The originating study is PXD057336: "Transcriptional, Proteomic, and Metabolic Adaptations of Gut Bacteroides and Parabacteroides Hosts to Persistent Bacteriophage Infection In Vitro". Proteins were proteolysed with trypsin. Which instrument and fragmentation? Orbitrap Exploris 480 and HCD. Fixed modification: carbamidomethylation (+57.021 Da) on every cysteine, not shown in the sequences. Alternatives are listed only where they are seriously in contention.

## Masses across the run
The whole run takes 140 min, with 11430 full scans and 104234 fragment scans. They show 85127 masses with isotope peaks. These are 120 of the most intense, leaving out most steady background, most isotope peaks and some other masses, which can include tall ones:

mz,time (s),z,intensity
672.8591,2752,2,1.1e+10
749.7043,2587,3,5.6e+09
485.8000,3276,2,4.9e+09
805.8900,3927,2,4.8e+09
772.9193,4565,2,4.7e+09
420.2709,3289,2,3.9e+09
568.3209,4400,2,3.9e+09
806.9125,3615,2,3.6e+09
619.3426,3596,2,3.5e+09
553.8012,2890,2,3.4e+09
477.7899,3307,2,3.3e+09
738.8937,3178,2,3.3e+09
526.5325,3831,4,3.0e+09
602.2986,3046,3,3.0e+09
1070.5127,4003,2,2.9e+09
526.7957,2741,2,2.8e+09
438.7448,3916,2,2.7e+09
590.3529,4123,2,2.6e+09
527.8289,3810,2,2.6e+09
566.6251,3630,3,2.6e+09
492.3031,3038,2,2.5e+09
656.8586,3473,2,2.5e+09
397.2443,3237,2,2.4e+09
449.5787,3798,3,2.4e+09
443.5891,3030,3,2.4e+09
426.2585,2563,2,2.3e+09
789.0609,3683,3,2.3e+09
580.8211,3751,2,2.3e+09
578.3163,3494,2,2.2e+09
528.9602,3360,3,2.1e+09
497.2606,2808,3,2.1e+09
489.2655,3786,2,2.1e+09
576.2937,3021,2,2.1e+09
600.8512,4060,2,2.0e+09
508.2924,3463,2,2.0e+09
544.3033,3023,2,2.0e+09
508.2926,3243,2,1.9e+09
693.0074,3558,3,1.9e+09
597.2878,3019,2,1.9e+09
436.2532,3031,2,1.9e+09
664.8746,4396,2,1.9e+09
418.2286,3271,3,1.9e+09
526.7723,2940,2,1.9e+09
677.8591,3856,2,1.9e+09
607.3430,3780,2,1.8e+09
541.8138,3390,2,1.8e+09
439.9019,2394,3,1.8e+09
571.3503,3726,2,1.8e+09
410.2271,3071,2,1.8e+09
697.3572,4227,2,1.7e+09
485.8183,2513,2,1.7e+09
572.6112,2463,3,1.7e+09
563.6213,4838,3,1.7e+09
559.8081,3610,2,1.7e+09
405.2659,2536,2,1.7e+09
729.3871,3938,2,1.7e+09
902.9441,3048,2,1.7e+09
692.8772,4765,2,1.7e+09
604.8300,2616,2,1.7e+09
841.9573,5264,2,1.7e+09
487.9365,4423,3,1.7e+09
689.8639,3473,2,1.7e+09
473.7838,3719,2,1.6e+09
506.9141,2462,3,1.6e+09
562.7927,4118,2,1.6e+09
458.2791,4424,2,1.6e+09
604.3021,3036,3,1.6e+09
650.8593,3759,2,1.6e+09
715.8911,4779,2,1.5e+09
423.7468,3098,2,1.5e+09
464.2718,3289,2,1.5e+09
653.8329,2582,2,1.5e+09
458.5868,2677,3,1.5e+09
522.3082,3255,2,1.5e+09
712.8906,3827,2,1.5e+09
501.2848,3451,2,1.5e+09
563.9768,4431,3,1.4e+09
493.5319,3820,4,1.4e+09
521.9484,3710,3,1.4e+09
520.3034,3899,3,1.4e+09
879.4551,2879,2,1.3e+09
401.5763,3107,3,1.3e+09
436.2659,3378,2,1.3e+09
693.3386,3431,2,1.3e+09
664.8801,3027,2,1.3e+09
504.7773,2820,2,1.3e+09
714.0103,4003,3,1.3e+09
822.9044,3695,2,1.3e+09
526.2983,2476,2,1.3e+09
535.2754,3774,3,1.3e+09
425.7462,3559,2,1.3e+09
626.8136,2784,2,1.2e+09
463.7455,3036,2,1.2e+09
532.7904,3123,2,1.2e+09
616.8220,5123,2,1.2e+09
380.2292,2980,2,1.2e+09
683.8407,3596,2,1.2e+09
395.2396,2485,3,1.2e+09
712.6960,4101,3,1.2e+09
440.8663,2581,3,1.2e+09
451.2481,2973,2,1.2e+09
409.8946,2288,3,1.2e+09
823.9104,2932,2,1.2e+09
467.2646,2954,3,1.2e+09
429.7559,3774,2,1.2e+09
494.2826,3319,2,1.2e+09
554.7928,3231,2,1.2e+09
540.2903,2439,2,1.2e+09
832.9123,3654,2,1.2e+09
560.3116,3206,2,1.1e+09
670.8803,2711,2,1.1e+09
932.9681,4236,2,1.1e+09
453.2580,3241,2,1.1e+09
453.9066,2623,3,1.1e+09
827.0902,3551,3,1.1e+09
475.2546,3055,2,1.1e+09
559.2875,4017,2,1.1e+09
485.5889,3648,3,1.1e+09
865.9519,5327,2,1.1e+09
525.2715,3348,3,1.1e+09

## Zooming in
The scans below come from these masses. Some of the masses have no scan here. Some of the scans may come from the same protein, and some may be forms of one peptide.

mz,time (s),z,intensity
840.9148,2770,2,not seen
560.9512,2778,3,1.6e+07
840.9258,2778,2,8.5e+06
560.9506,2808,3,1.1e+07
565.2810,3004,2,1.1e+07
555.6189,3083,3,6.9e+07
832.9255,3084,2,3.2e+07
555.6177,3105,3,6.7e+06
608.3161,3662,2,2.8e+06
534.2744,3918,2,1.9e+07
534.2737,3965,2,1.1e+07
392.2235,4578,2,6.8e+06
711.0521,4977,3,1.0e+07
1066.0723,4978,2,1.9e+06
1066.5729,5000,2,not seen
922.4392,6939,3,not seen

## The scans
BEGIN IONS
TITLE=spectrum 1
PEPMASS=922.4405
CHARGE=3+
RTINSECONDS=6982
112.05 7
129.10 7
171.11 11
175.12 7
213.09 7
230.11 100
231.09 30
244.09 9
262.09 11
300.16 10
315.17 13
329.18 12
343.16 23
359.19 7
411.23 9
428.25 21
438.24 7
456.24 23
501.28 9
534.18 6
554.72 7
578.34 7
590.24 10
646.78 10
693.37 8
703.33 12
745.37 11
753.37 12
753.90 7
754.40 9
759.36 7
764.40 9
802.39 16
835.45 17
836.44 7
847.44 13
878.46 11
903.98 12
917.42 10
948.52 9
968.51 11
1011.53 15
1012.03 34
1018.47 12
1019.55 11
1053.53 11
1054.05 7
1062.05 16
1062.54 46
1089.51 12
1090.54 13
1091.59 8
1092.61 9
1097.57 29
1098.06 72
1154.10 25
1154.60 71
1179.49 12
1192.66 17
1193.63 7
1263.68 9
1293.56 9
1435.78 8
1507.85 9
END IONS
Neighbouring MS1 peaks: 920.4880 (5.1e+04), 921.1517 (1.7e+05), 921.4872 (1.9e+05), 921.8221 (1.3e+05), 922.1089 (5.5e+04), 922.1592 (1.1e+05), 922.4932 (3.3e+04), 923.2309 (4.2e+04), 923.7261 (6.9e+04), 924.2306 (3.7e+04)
Marked peaks: 175.12: y(1) +R | 411.23: y(8)++ | 968.51: y(9) +F | 1011.53: y(18)++ | 1062.05: y(19)++ +T | 1090.54: y(20)++ +G | 343.16: b(3) +DVQ | 359.19: y(7)-NH3++ | 1053.53: y(19)-NH3++ | 315.17: a(3) | 1012.03: y(18)++ iso1
Suggested sequence: DVQENGTITDMNGFFKFSVSSSKAR (confidence 75%) or other (confidence 25%)
Looks chimeric with: IGEGVIATSELADAATATAAIAADKFQR, charge 3, m/z 921.15; its peaks: 171.11: b(2) | 300.16: b(3) | 456.24: b(5) | 578.34: y(4) | 693.37: y(5) | 764.40: y(6) | 948.52: y(8)

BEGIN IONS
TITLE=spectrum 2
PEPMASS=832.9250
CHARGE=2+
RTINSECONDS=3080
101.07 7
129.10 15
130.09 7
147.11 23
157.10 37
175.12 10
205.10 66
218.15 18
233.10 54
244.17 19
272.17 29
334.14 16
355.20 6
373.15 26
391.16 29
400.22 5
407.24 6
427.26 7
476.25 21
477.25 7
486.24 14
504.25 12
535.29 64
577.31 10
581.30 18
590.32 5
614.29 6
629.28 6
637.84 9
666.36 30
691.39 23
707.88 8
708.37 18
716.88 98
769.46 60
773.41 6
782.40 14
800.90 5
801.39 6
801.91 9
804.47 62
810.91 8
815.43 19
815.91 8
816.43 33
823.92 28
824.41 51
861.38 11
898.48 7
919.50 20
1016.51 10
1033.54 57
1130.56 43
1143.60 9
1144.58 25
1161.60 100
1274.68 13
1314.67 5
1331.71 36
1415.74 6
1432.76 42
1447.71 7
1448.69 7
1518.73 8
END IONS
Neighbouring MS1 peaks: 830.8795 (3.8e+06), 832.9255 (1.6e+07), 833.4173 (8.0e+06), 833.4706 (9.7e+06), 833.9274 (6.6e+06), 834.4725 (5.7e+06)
Marked peaks: 147.11: y(1) +K | 218.15: y(2) +A | 535.29: y(5) +PGY | 691.39: y(6) +R | 804.47: y(7) +L | 919.50: y(8) +D | 1033.54: y(9) +N | 1161.60: y(10) +Q | 581.30: y(10)++ | 1274.68: y(11) +I | 637.84: y(11)++ | 1331.71: y(12) +G | 666.36: y(12)++ | 1432.76: y(13) +T | 716.88: y(13)++ | 782.40: y(14)++ +M | 233.10: b(2) +TM | 334.14: b(3) +T | 391.16: b(4) +G | 504.25: b(5) +I | 861.38: b(8) +QND | 1130.56: b(10) +LR | 1447.71: b(13) +PGY | 1518.73: b(14) +A | 129.10: y(1)-H2O | 130.09: y(1)-NH3 | 1016.51: y(9)-NH3 | 1143.60: y(10)-H2O | 1144.58: y(10)-NH3 | 1314.67: y(12)-NH3 | 1415.74: y(13)-NH3 | 707.88: y(13)-H2O++ | 708.37: y(13)-NH3++ | 373.15: b(4)-H2O | 486.24: b(5)-H2O | 614.29: b(6)-H2O | 205.10: a(2) | 476.25: a(5) | 823.92: p-H2O++ | 824.41: p-NH3++ | 400.22: int. TGIQ | 101.07: immonium Q
Suggested sequence: TMTGIQNDLRPGYAK (confidence 99%)

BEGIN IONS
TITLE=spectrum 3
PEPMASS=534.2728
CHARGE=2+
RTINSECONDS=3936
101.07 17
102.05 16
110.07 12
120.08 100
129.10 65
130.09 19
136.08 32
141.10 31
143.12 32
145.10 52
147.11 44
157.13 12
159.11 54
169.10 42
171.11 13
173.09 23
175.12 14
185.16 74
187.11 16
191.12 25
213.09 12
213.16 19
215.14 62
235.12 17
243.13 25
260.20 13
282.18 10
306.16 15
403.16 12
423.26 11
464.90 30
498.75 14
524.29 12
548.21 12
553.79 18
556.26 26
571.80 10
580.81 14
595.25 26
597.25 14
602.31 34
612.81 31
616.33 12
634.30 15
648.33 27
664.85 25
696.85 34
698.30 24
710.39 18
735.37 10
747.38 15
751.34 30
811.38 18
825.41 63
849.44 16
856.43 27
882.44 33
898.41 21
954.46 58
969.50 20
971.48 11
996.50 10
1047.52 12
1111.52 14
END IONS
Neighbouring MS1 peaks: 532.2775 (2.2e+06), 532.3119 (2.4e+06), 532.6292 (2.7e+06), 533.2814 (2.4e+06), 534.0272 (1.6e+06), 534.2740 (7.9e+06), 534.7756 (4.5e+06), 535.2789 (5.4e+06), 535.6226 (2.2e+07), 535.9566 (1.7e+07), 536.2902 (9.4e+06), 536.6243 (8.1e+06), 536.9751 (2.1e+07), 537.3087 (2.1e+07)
Marked peaks: 147.11: y(1) +K | 260.20: y(2) +I | 423.26: y(3) +Y | 710.39: y(5) +WT | 825.41: y(6) +D | 954.46: y(7) +E | 243.13: b(2) +IE | 129.10: y(1)-H2O | 130.09: y(1)-NH3 | 215.14: a(2) | 403.16: int. DWT | 102.05: immonium E | 136.08: immonium Y
Suggested sequence: IEDWTYIK (confidence 99%)

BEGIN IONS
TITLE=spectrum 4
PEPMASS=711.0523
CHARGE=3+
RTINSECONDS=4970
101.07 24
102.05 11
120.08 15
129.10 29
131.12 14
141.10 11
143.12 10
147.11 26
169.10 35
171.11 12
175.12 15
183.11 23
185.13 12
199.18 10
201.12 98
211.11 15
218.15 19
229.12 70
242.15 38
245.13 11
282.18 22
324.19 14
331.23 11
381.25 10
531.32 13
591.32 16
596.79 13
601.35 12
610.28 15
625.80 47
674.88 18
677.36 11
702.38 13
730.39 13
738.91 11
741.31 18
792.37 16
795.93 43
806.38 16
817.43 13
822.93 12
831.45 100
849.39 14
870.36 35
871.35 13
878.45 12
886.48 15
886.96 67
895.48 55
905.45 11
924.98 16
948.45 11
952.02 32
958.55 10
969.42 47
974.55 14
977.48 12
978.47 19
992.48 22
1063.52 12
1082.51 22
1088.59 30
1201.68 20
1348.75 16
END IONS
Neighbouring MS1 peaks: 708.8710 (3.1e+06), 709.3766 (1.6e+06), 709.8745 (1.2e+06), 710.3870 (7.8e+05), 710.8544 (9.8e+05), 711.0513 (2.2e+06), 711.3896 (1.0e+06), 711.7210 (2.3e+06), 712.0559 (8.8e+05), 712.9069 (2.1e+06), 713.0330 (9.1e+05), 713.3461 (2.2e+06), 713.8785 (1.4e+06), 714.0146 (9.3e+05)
Marked peaks: 147.11: y(1) +K | 218.15: y(2) +A | 331.23: y(3) +L | 531.32: y(5) +AE | 974.55: y(9) | 1088.59: y(10) +N | 1201.68: y(11) +L | 601.35: y(11)++ | 1348.75: y(12) +F | 674.88: y(12)++ | 738.91: y(13)++ +Q | 795.93: y(14)++ +N | 831.45: y(15)++ +A | 895.48: y(16)++ +Q | 952.02: y(17)++ +I | 229.12: b(2) +EV | 129.10: y(1)-H2O | 730.39: y(13)-NH3++ | 822.93: y(15)-NH3++ | 886.48: y(16)-H2O++ | 886.96: y(16)-NH3++ | 211.11: b(2)-H2O | 324.19: b(3)-H2O | 102.05: a(1) | 201.12: a(2) | 185.13: int. IA | 242.15: int. IQ | 101.07: immonium Q | 120.08: immonium F
Suggested sequence: EVIQANQFLNSDKIAELAK (confidence 99%)
Looks chimeric with: MDLASLTEQVCR, charge 2, m/z 711.84; its peaks: 175.12: y(1) | 792.37: y(6) | 905.45: y(7) | 992.48: y(8) | 1063.52: y(9)

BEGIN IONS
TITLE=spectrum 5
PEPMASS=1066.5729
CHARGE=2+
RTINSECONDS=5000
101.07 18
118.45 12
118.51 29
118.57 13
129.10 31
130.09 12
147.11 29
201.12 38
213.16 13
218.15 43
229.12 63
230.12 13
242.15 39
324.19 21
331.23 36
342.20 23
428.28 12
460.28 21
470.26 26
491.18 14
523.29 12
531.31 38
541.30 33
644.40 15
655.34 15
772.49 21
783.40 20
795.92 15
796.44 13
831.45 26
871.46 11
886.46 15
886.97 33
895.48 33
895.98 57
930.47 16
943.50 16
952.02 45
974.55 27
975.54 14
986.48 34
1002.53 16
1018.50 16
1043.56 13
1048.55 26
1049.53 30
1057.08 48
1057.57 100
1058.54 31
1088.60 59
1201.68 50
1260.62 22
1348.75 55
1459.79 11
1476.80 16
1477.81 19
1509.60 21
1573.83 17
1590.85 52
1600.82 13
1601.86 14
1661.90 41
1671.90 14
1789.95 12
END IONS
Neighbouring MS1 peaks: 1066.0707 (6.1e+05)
Marked peaks: 147.11: y(1) +K | 218.15: y(2) +A | 331.23: y(3) +L | 460.28: y(4) +E | 531.31: y(5) +A | 644.40: y(6) +I | 772.49: y(7) +K | 974.55: y(9) +SD | 1088.60: y(10) +N | 1201.68: y(11) +L | 1348.75: y(12) +F | 1476.80: y(13) +Q | 1590.85: y(14) +N | 795.92: y(14)++ | 1661.90: y(15) +A | 831.45: y(15)++ | 1789.95: y(16) +Q | 895.48: y(16)++ | 952.02: y(17)++ +I | 229.12: b(2) +EV | 342.20: b(3) +I | 470.26: b(4) +Q | 541.30: b(5) +A | 655.34: b(6) +N | 783.40: b(7) +Q | 930.47: b(8) +F | 1043.56: b(9) +L | 1600.82: b(14) | 129.10: y(1)-H2O | 130.09: y(1)-NH3 | 1459.79: y(13)-NH3 | 1573.83: y(14)-NH3 | 886.46: y(16)-H2O++ | 886.97: y(16)-NH3++ | 943.50: y(17)-NH3++ | 324.19: b(3)-H2O | 523.29: b(5)-H2O | 201.12: a(2) | 1057.08: p-H2O++ | 1057.57: p-NH3++ | 213.16: int. VI | 242.15: int. IQ | 101.07: immonium Q | 895.98: y(16)++ iso1 | 1477.81: y(13) iso1
Suggested sequence: EVIQANQFLNSDKIAELAK isolated at M+1 (confidence 99%)

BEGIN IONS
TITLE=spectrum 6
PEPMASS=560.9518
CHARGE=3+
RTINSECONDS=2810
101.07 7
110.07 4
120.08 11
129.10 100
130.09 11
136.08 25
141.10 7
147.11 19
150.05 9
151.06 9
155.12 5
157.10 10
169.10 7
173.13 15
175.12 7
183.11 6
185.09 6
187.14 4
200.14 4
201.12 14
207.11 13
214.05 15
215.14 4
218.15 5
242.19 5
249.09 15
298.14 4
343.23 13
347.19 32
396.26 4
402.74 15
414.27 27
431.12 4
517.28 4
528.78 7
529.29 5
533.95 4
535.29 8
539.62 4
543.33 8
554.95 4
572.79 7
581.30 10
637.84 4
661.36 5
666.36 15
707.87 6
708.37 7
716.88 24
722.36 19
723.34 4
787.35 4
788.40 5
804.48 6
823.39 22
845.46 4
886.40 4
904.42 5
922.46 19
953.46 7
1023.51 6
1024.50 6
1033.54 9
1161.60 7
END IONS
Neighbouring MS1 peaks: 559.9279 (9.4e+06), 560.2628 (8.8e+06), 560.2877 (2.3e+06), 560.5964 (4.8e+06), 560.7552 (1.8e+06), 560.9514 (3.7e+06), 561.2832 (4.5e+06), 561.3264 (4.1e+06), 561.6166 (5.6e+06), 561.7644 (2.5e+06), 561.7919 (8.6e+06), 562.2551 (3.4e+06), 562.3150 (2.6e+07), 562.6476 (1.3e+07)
Relative to scan 2, the neutral mass is about 16.00 Da heavier. Shared peaks include scan 2's y(5), y(7), y(9), y(10), y(10)++, y(11)++, y(12)++ and y(13)++. Shifted by that mass: scan 2's b(2) to 249.09.
Marked peaks: 147.11: y(1) +K | 218.15: y(2) +A | 535.29: y(5) +PGY | 804.48: y(7) +LR | 402.74: y(7)++ | 1033.54: y(9) +ND | 1161.60: y(10) +Q | 581.30: y(10)++ | 637.84: y(11)++ +I | 666.36: y(12)++ +G | 716.88: y(13)++ +T | 249.09: b(2) +TM(+15.99) | 129.10: y(1)-H2O | 130.09: y(1)-NH3 | 200.14: y(2)-H2O | 201.12: y(2)-NH3 | 572.79: y(10)-NH3++ | 707.87: y(13)-H2O++ | 185.09: b(2)-CH4SO | 723.34: b(13)-H2O++ | 539.62: p-CH4SO+++ | 554.95: p-H2O+++ | 101.07: immonium Q | 136.08: immonium Y | 708.37: y(13)-H2O++ iso1
Suggested sequence: TM(+15.99)TGIQNDLRPGYAK (confidence 99%)
Looks chimeric with: VTVTFNNAEK, charge 2, m/z 561.79; its peaks: 347.19: y(3) | 823.39: y(7) | 922.46: y(8) | 1023.51: y(9)

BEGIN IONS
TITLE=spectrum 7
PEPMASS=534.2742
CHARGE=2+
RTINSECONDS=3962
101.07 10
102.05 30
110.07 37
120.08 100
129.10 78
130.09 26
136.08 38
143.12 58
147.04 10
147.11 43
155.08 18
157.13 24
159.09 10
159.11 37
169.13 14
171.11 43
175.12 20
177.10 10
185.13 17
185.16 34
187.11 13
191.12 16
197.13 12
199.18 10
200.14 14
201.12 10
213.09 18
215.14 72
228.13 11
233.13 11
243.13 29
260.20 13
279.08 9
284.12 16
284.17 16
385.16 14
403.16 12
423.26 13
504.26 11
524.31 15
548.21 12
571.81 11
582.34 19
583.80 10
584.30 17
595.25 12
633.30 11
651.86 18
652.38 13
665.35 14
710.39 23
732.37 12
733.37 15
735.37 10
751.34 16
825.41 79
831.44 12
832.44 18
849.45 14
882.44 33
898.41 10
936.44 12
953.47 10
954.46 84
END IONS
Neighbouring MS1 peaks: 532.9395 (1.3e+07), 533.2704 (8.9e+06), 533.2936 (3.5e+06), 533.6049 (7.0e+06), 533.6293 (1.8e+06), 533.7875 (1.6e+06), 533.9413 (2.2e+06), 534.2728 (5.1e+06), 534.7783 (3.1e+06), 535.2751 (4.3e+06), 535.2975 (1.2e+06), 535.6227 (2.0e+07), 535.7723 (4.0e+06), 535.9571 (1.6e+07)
Same precursor as scan 3 and at about the same time. Shared peaks include that scan's b(2), y(1), y(2), y(3), y(5), y(6) and y(7).
Marked peaks: 147.11: y(1) +K | 260.20: y(2) +I | 423.26: y(3) +Y | 524.31: y(4) +T | 710.39: y(5) +W | 825.41: y(6) +D | 954.46: y(7) +E | 243.13: b(2) +IE | 129.10: y(1)-H2O | 130.09: y(1)-NH3 | 936.44: y(7)-H2O | 215.14: a(2) | 403.16: int. DWT | 102.05: immonium E | 136.08: immonium Y | 159.09: immonium W
Suggested sequence: IEDWTYIK (confidence 99%)

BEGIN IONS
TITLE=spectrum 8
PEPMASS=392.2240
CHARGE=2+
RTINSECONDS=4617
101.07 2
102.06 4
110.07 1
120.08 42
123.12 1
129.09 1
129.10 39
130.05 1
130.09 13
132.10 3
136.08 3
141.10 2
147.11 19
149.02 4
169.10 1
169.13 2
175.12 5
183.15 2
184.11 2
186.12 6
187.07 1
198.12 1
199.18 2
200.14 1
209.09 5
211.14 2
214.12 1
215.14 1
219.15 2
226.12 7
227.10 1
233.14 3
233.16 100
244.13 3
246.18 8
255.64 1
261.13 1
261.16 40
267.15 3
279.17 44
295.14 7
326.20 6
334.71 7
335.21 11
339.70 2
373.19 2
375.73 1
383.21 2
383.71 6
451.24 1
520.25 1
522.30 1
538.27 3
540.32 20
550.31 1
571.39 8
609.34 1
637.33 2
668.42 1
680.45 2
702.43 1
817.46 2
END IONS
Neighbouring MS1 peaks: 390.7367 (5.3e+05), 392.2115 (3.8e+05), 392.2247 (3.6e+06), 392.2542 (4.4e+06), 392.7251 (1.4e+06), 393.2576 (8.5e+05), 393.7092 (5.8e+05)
Marked peaks: no ion series assigned
Suggested sequence: no confident match

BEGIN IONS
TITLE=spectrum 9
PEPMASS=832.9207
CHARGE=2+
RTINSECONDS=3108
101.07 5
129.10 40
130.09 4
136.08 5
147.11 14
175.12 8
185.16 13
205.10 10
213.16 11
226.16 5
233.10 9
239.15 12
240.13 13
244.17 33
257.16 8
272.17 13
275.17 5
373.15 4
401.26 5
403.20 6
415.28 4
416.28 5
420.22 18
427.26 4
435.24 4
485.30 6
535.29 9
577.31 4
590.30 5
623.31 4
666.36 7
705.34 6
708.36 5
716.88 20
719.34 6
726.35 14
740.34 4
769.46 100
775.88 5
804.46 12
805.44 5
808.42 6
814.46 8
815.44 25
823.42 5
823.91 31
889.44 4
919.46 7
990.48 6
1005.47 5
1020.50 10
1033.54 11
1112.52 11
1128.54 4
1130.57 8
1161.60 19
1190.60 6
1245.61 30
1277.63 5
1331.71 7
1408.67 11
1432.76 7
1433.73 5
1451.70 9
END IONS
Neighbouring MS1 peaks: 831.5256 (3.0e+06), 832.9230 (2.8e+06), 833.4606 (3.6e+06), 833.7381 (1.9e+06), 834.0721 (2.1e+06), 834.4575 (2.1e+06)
The same precursor as scan 2 and at about the same time. The peaks in common include that scan's y(5), y(7), y(9), y(10), y(12), y(12)++, y(13) and y(13)++.
Marked peaks: 147.11: y(1) +K | 535.29: y(5) | 804.46: y(7) +LR | 1033.54: y(9) +ND | 1161.60: y(10) +Q | 1331.71: y(12) +GI | 666.36: y(12)++ | 1432.76: y(13) +T | 716.88: y(13)++ | 233.10: b(2) +TM | 1130.57: b(10) | 129.10: y(1)-H2O | 130.09: y(1)-NH3 | 708.36: y(13)-NH3++ | 373.15: b(4)-H2O | 205.10: a(2) | 823.91: p-H2O++ | 101.07: immonium Q | 136.08: immonium Y
Suggested sequence: TMTGIQNDLRPGYAK (confidence 95%)
Looks chimeric with: QKYPSATGIEWEQK, charge 2, m/z 832.92; its peaks: 257.16: b(2) | 275.17: y(2) | 420.22: b(3) | 719.34: y(5) | 889.44: y(7) | 1245.61: y(11) | 1408.67: y(12)

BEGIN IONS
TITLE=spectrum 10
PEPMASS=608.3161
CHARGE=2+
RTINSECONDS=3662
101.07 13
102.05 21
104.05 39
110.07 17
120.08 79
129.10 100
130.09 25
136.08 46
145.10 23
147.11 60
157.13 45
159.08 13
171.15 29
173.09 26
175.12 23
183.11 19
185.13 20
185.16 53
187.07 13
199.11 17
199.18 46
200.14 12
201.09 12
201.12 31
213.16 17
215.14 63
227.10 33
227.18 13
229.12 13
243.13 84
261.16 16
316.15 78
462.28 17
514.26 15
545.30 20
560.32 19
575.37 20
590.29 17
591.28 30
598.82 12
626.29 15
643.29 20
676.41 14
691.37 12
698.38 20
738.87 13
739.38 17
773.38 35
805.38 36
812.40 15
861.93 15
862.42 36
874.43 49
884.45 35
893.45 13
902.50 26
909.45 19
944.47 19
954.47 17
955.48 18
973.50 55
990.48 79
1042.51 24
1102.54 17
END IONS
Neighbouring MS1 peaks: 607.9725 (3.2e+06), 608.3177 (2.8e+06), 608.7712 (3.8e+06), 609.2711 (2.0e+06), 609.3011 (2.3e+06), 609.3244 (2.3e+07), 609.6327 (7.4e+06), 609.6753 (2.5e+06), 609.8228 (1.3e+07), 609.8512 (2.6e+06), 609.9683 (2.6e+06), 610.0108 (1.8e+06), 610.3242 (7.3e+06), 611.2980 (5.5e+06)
Marked peaks: 147.11: y(1) +K | 261.16: y(2) +N | 773.38: y(6) | 874.43: y(7) +T | 973.50: y(8) +V | 1102.54: y(9) +E | 243.13: b(2) +LE | 955.48: b(8) | 129.10: y(1)-H2O | 130.09: y(1)-NH3 | 215.14: a(2) | 102.05: immonium E | 120.08: immonium F | 136.08: immonium Y
Suggested sequence: LEVTYTTFNK (confidence 99%)

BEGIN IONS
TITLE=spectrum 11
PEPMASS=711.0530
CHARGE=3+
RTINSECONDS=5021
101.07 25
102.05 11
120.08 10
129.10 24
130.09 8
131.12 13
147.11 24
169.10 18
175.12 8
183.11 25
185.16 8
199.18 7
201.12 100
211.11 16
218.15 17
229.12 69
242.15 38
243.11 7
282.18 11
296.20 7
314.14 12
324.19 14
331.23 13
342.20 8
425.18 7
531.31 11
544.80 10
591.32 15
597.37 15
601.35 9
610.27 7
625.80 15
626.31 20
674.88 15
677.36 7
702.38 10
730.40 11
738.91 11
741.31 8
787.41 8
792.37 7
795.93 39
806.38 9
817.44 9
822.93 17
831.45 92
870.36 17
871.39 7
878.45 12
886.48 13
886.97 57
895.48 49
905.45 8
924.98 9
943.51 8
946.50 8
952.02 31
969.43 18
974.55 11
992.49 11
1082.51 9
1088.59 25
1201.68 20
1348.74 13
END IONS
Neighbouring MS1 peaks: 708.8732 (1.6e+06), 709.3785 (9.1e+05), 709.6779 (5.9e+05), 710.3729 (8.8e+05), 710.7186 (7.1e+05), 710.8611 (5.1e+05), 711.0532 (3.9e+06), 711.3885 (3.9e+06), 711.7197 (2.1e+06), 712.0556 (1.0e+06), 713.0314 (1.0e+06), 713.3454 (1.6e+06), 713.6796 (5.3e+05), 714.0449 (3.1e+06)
The same precursor as scan 4. Recurring here: scan 4's y(11)++, y(12), y(12)++, y(13)++, y(14)++, y(15)++, y(16)++ and y(17)++.
Marked peaks: 147.11: y(1) +K | 218.15: y(2) +A | 331.23: y(3) +L | 531.31: y(5) +AE | 974.55: y(9) | 1088.59: y(10) +N | 544.80: y(10)++ | 1201.68: y(11) +L | 601.35: y(11)++ | 1348.74: y(12) +F | 674.88: y(12)++ | 738.91: y(13)++ +Q | 795.93: y(14)++ +N | 831.45: y(15)++ +A | 895.48: y(16)++ +Q | 952.02: y(17)++ +I | 229.12: b(2) +EV | 342.20: b(3) +I | 129.10: y(1)-H2O | 130.09: y(1)-NH3 | 730.40: y(13)-NH3++ | 787.41: y(14)-NH3++ | 822.93: y(15)-NH3++ | 886.97: y(16)-NH3++ | 943.51: y(17)-NH3++ | 211.11: b(2)-H2O | 324.19: b(3)-H2O | 102.05: a(1) | 201.12: a(2) | 242.15: int. IQ | 243.11: int. NQ | 314.14: int. QAN | 101.07: immonium Q | 120.08: immonium F
Suggested sequence: EVIQANQFLNSDKIAELAK (confidence 99%)

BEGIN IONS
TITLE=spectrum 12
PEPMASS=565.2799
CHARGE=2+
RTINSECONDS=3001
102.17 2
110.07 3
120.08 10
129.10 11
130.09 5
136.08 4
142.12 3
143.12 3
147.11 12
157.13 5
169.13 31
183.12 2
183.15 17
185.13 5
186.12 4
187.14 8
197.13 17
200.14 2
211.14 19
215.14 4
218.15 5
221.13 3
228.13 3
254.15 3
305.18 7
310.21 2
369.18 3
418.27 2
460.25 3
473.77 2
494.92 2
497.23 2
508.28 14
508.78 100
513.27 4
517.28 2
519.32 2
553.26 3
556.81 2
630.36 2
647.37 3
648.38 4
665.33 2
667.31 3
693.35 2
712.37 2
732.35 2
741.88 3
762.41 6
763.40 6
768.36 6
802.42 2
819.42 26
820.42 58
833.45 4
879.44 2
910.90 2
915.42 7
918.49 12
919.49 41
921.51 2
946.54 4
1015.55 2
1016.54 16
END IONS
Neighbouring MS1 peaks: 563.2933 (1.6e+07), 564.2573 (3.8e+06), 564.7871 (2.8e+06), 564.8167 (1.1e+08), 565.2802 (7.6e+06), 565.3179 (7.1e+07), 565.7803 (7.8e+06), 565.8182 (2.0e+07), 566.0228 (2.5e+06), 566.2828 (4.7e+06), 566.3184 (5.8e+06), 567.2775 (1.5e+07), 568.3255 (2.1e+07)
Marked peaks: 147.11: y(1) +K | 553.26: y(4) +YNE | 667.31: y(5) +N | 768.36: y(6) +T | 915.42: y(7) +F | 215.14: b(2) +LT | 129.10: y(1)-H2O | 130.09: y(1)-NH3 | 197.13: b(2)-H2O | 187.14: a(2) | 120.08: immonium F | 136.08: immonium Y
Suggested sequence: LTFTNYNEK (confidence 90%)
Looks chimeric with: LPVGDQTLSAK, charge 2, m/z 564.82; its peaks: 211.14: b(2) | 218.15: y(2) | 305.18: y(3) | 310.21: b(3) | 418.27: y(4) | 519.32: y(5) | 647.37: y(6) | 819.42: y(8) | 918.49: y(9)

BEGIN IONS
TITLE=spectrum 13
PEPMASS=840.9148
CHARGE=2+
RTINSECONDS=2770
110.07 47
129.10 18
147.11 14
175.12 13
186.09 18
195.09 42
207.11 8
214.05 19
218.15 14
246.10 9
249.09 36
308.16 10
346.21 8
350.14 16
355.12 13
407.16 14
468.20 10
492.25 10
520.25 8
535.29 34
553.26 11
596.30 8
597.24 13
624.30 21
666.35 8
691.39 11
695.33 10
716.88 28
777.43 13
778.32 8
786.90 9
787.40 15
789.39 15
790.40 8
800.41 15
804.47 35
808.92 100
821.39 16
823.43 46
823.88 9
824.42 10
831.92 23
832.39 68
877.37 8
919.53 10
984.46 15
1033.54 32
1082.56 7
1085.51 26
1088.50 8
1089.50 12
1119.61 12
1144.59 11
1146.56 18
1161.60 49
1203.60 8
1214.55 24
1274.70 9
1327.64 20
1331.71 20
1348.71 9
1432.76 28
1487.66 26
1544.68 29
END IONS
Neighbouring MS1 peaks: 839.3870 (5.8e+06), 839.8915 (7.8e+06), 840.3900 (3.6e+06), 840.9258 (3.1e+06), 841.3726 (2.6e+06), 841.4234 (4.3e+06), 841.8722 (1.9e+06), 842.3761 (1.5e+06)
The same neutral mass as scan 6, at another charge. Recurring here: that scan's b(2), y(1), y(2), y(5), y(7), y(9), y(10) and y(13)++.
Marked peaks: 147.11: y(1) +K | 218.15: y(2) +A | 535.29: y(5) +PGY | 691.39: y(6) +R | 804.47: y(7) +L | 1033.54: y(9) +ND | 1161.60: y(10) +Q | 1274.70: y(11) +I | 1331.71: y(12) +G | 1432.76: y(13) +T | 716.88: y(13)++ | 790.40: y(14)++ +M(+15.99) | 249.09: b(2) +TM(+15.99) | 350.14: b(3) +T | 407.16: b(4) +G | 520.25: b(5) +I | 877.37: b(8) +QND | 1146.56: b(10) +LR | 129.10: y(1)-H2O | 1082.56: b(10)-CH4SO | 492.25: a(5) | 808.92: p-CH4SO++ | 831.92: p-H2O++
Suggested sequence: TM(+15.99)TGIQNDLRPGYAK (confidence 90%)
Looks chimeric with: HGCLETYCSATGVAR, charge 2, m/z 841.37; its peaks: 175.12: y(1) | 195.09: b(2) | 355.12: b(3) | 597.24: b(5) | 821.39: y(8) | 984.46: y(9) | 1085.51: y(10) | 1214.55: y(11) | 1327.64: y(12) | 1487.66: y(13) | 1544.68: y(14)

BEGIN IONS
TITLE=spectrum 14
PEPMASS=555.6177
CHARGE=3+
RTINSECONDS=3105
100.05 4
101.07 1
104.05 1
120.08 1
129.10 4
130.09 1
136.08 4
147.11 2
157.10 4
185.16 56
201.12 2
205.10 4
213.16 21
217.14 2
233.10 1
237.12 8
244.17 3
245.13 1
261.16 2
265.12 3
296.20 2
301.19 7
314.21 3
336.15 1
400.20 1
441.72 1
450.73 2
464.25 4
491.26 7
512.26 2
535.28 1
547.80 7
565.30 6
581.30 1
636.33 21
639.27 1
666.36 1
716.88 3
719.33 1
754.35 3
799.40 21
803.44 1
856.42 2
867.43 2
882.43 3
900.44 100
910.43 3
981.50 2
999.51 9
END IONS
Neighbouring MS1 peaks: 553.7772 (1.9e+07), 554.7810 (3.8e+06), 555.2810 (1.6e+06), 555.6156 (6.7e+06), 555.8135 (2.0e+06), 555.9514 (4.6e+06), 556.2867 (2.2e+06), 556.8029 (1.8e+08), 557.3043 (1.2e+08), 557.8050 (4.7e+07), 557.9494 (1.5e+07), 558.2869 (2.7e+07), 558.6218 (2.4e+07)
The same neutral mass as scan 2, in a different charge state and at about the same time. Recurring here: that scan's b(2), y(1), y(5), y(10)++, y(12)++ and y(13)++.
Marked peaks: 147.11: y(1) +K | 535.28: y(5) | 581.30: y(10)++ | 666.36: y(12)++ +GI | 716.88: y(13)++ +T | 233.10: b(2) +TM | 129.10: y(1)-H2O | 130.09: y(1)-NH3 | 201.12: y(2)-NH3 | 205.10: a(2) | 101.07: immonium Q | 104.05: immonium M | 136.08: immonium Y
Suggested sequence: TMTGIQNDLRPGYAK (confidence 90%)

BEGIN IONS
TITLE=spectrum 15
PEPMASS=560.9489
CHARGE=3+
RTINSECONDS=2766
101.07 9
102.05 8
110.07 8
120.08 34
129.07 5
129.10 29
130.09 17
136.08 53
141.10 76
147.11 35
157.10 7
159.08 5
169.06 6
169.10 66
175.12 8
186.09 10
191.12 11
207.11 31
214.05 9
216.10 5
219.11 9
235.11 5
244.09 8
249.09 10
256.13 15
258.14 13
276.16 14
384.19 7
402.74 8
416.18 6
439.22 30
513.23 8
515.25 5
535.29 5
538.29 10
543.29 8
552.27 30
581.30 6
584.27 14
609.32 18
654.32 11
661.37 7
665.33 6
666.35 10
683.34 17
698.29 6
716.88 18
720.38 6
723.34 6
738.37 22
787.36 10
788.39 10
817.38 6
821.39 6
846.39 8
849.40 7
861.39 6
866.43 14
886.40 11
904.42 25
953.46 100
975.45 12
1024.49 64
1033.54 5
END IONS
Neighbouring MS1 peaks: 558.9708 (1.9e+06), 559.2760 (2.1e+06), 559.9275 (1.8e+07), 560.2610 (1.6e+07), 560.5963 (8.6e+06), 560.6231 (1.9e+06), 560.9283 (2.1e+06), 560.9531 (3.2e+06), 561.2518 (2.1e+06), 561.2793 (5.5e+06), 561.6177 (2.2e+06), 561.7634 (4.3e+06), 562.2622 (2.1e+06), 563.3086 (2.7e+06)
The same precursor as scan 6. Shared peaks include scan 6's b(2), y(1), y(5), y(7)++, y(9), y(10)++, y(12)++ and y(13)++.
Marked peaks: 147.11: y(1) +K | 535.29: y(5) | 402.74: y(7)++ +LR | 1033.54: y(9) +ND | 581.30: y(10)++ +Q | 666.35: y(12)++ +GI | 716.88: y(13)++ +T | 249.09: b(2) +TM(+15.99) | 129.10: y(1)-H2O | 130.09: y(1)-NH3 | 723.34: b(13)-H2O++ | 101.07: immonium Q | 136.08: immonium Y
Suggested sequence: TM(+15.99)TGIQNDLRPGYAK (confidence 99%)
Looks chimeric with: FASYTSYQR, charge 2, m/z 561.76; its peaks: 175.12: y(1) | 219.11: b(2) | 654.32: y(5) | 817.38: y(6) | 904.42: y(7) | 975.45: y(8)

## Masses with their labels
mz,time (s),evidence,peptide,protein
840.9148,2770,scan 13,TM(+15.99)TGIQNDLRPGYAK,DUF4270 domain-containing protein (A0AB37M7U6)
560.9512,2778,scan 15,TM(+15.99)TGIQNDLRPGYAK,DUF4270 domain-containing protein (A0AB37M7U6)
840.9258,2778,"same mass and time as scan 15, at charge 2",TM(+15.99)TGIQNDLRPGYAK,DUF4270 domain-containing protein (A0AB37M7U6)
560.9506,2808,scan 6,TM(+15.99)TGIQNDLRPGYAK,DUF4270 domain-containing protein (A0AB37M7U6)
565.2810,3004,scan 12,LTFTNYNEK,DUF4270 domain-containing protein (A0AB37M7U6)
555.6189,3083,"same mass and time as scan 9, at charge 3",TMTGIQNDLRPGYAK,DUF4270 domain-containing protein (A0AB37M7U6)
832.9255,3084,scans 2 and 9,TMTGIQNDLRPGYAK,DUF4270 domain-containing protein (A0AB37M7U6)
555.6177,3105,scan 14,TMTGIQNDLRPGYAK,DUF4270 domain-containing protein (A0AB37M7U6)
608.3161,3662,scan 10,LEVTYTTFNK,DUF4270 domain-containing protein (A0AB37M7U6)
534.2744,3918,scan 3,IEDWTYIK,DUF4270 domain-containing protein (A0AB37M7U6)
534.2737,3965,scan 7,IEDWTYIK,DUF4270 domain-containing protein (A0AB37M7U6)
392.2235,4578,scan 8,unknown,-
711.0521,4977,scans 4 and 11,EVIQANQFLNSDKIAELAK,DUF4270 domain-containing protein (A0AB37M7U6)
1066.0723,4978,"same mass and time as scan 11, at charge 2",EVIQANQFLNSDKIAELAK,DUF4270 domain-containing protein (A0AB37M7U6)
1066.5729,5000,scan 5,EVIQANQFLNSDKIAELAK isolated at M+1,DUF4270 domain-containing protein (A0AB37M7U6)
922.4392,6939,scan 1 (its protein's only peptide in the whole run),DVQENGTITDMNGFFKFSVSSSKAR (uncertain),"TonB-linked outer membrane protein, SusC/RagA family (A0A1H4FVW4), if the peptide is right (rests on one peptide)"

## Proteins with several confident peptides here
- Scans 2, 3, 4, 5, 6, 7, 9, 10, 11, 12, 13, 14 and 15: 5 peptides of DUF4270 domain-containing protein (DWZ32_19230, A0AB37M7U6, Bacteroides intestinalis). These scans cover residues 298-324, 354-362, 474-488 and 507-516 of its 516 residues.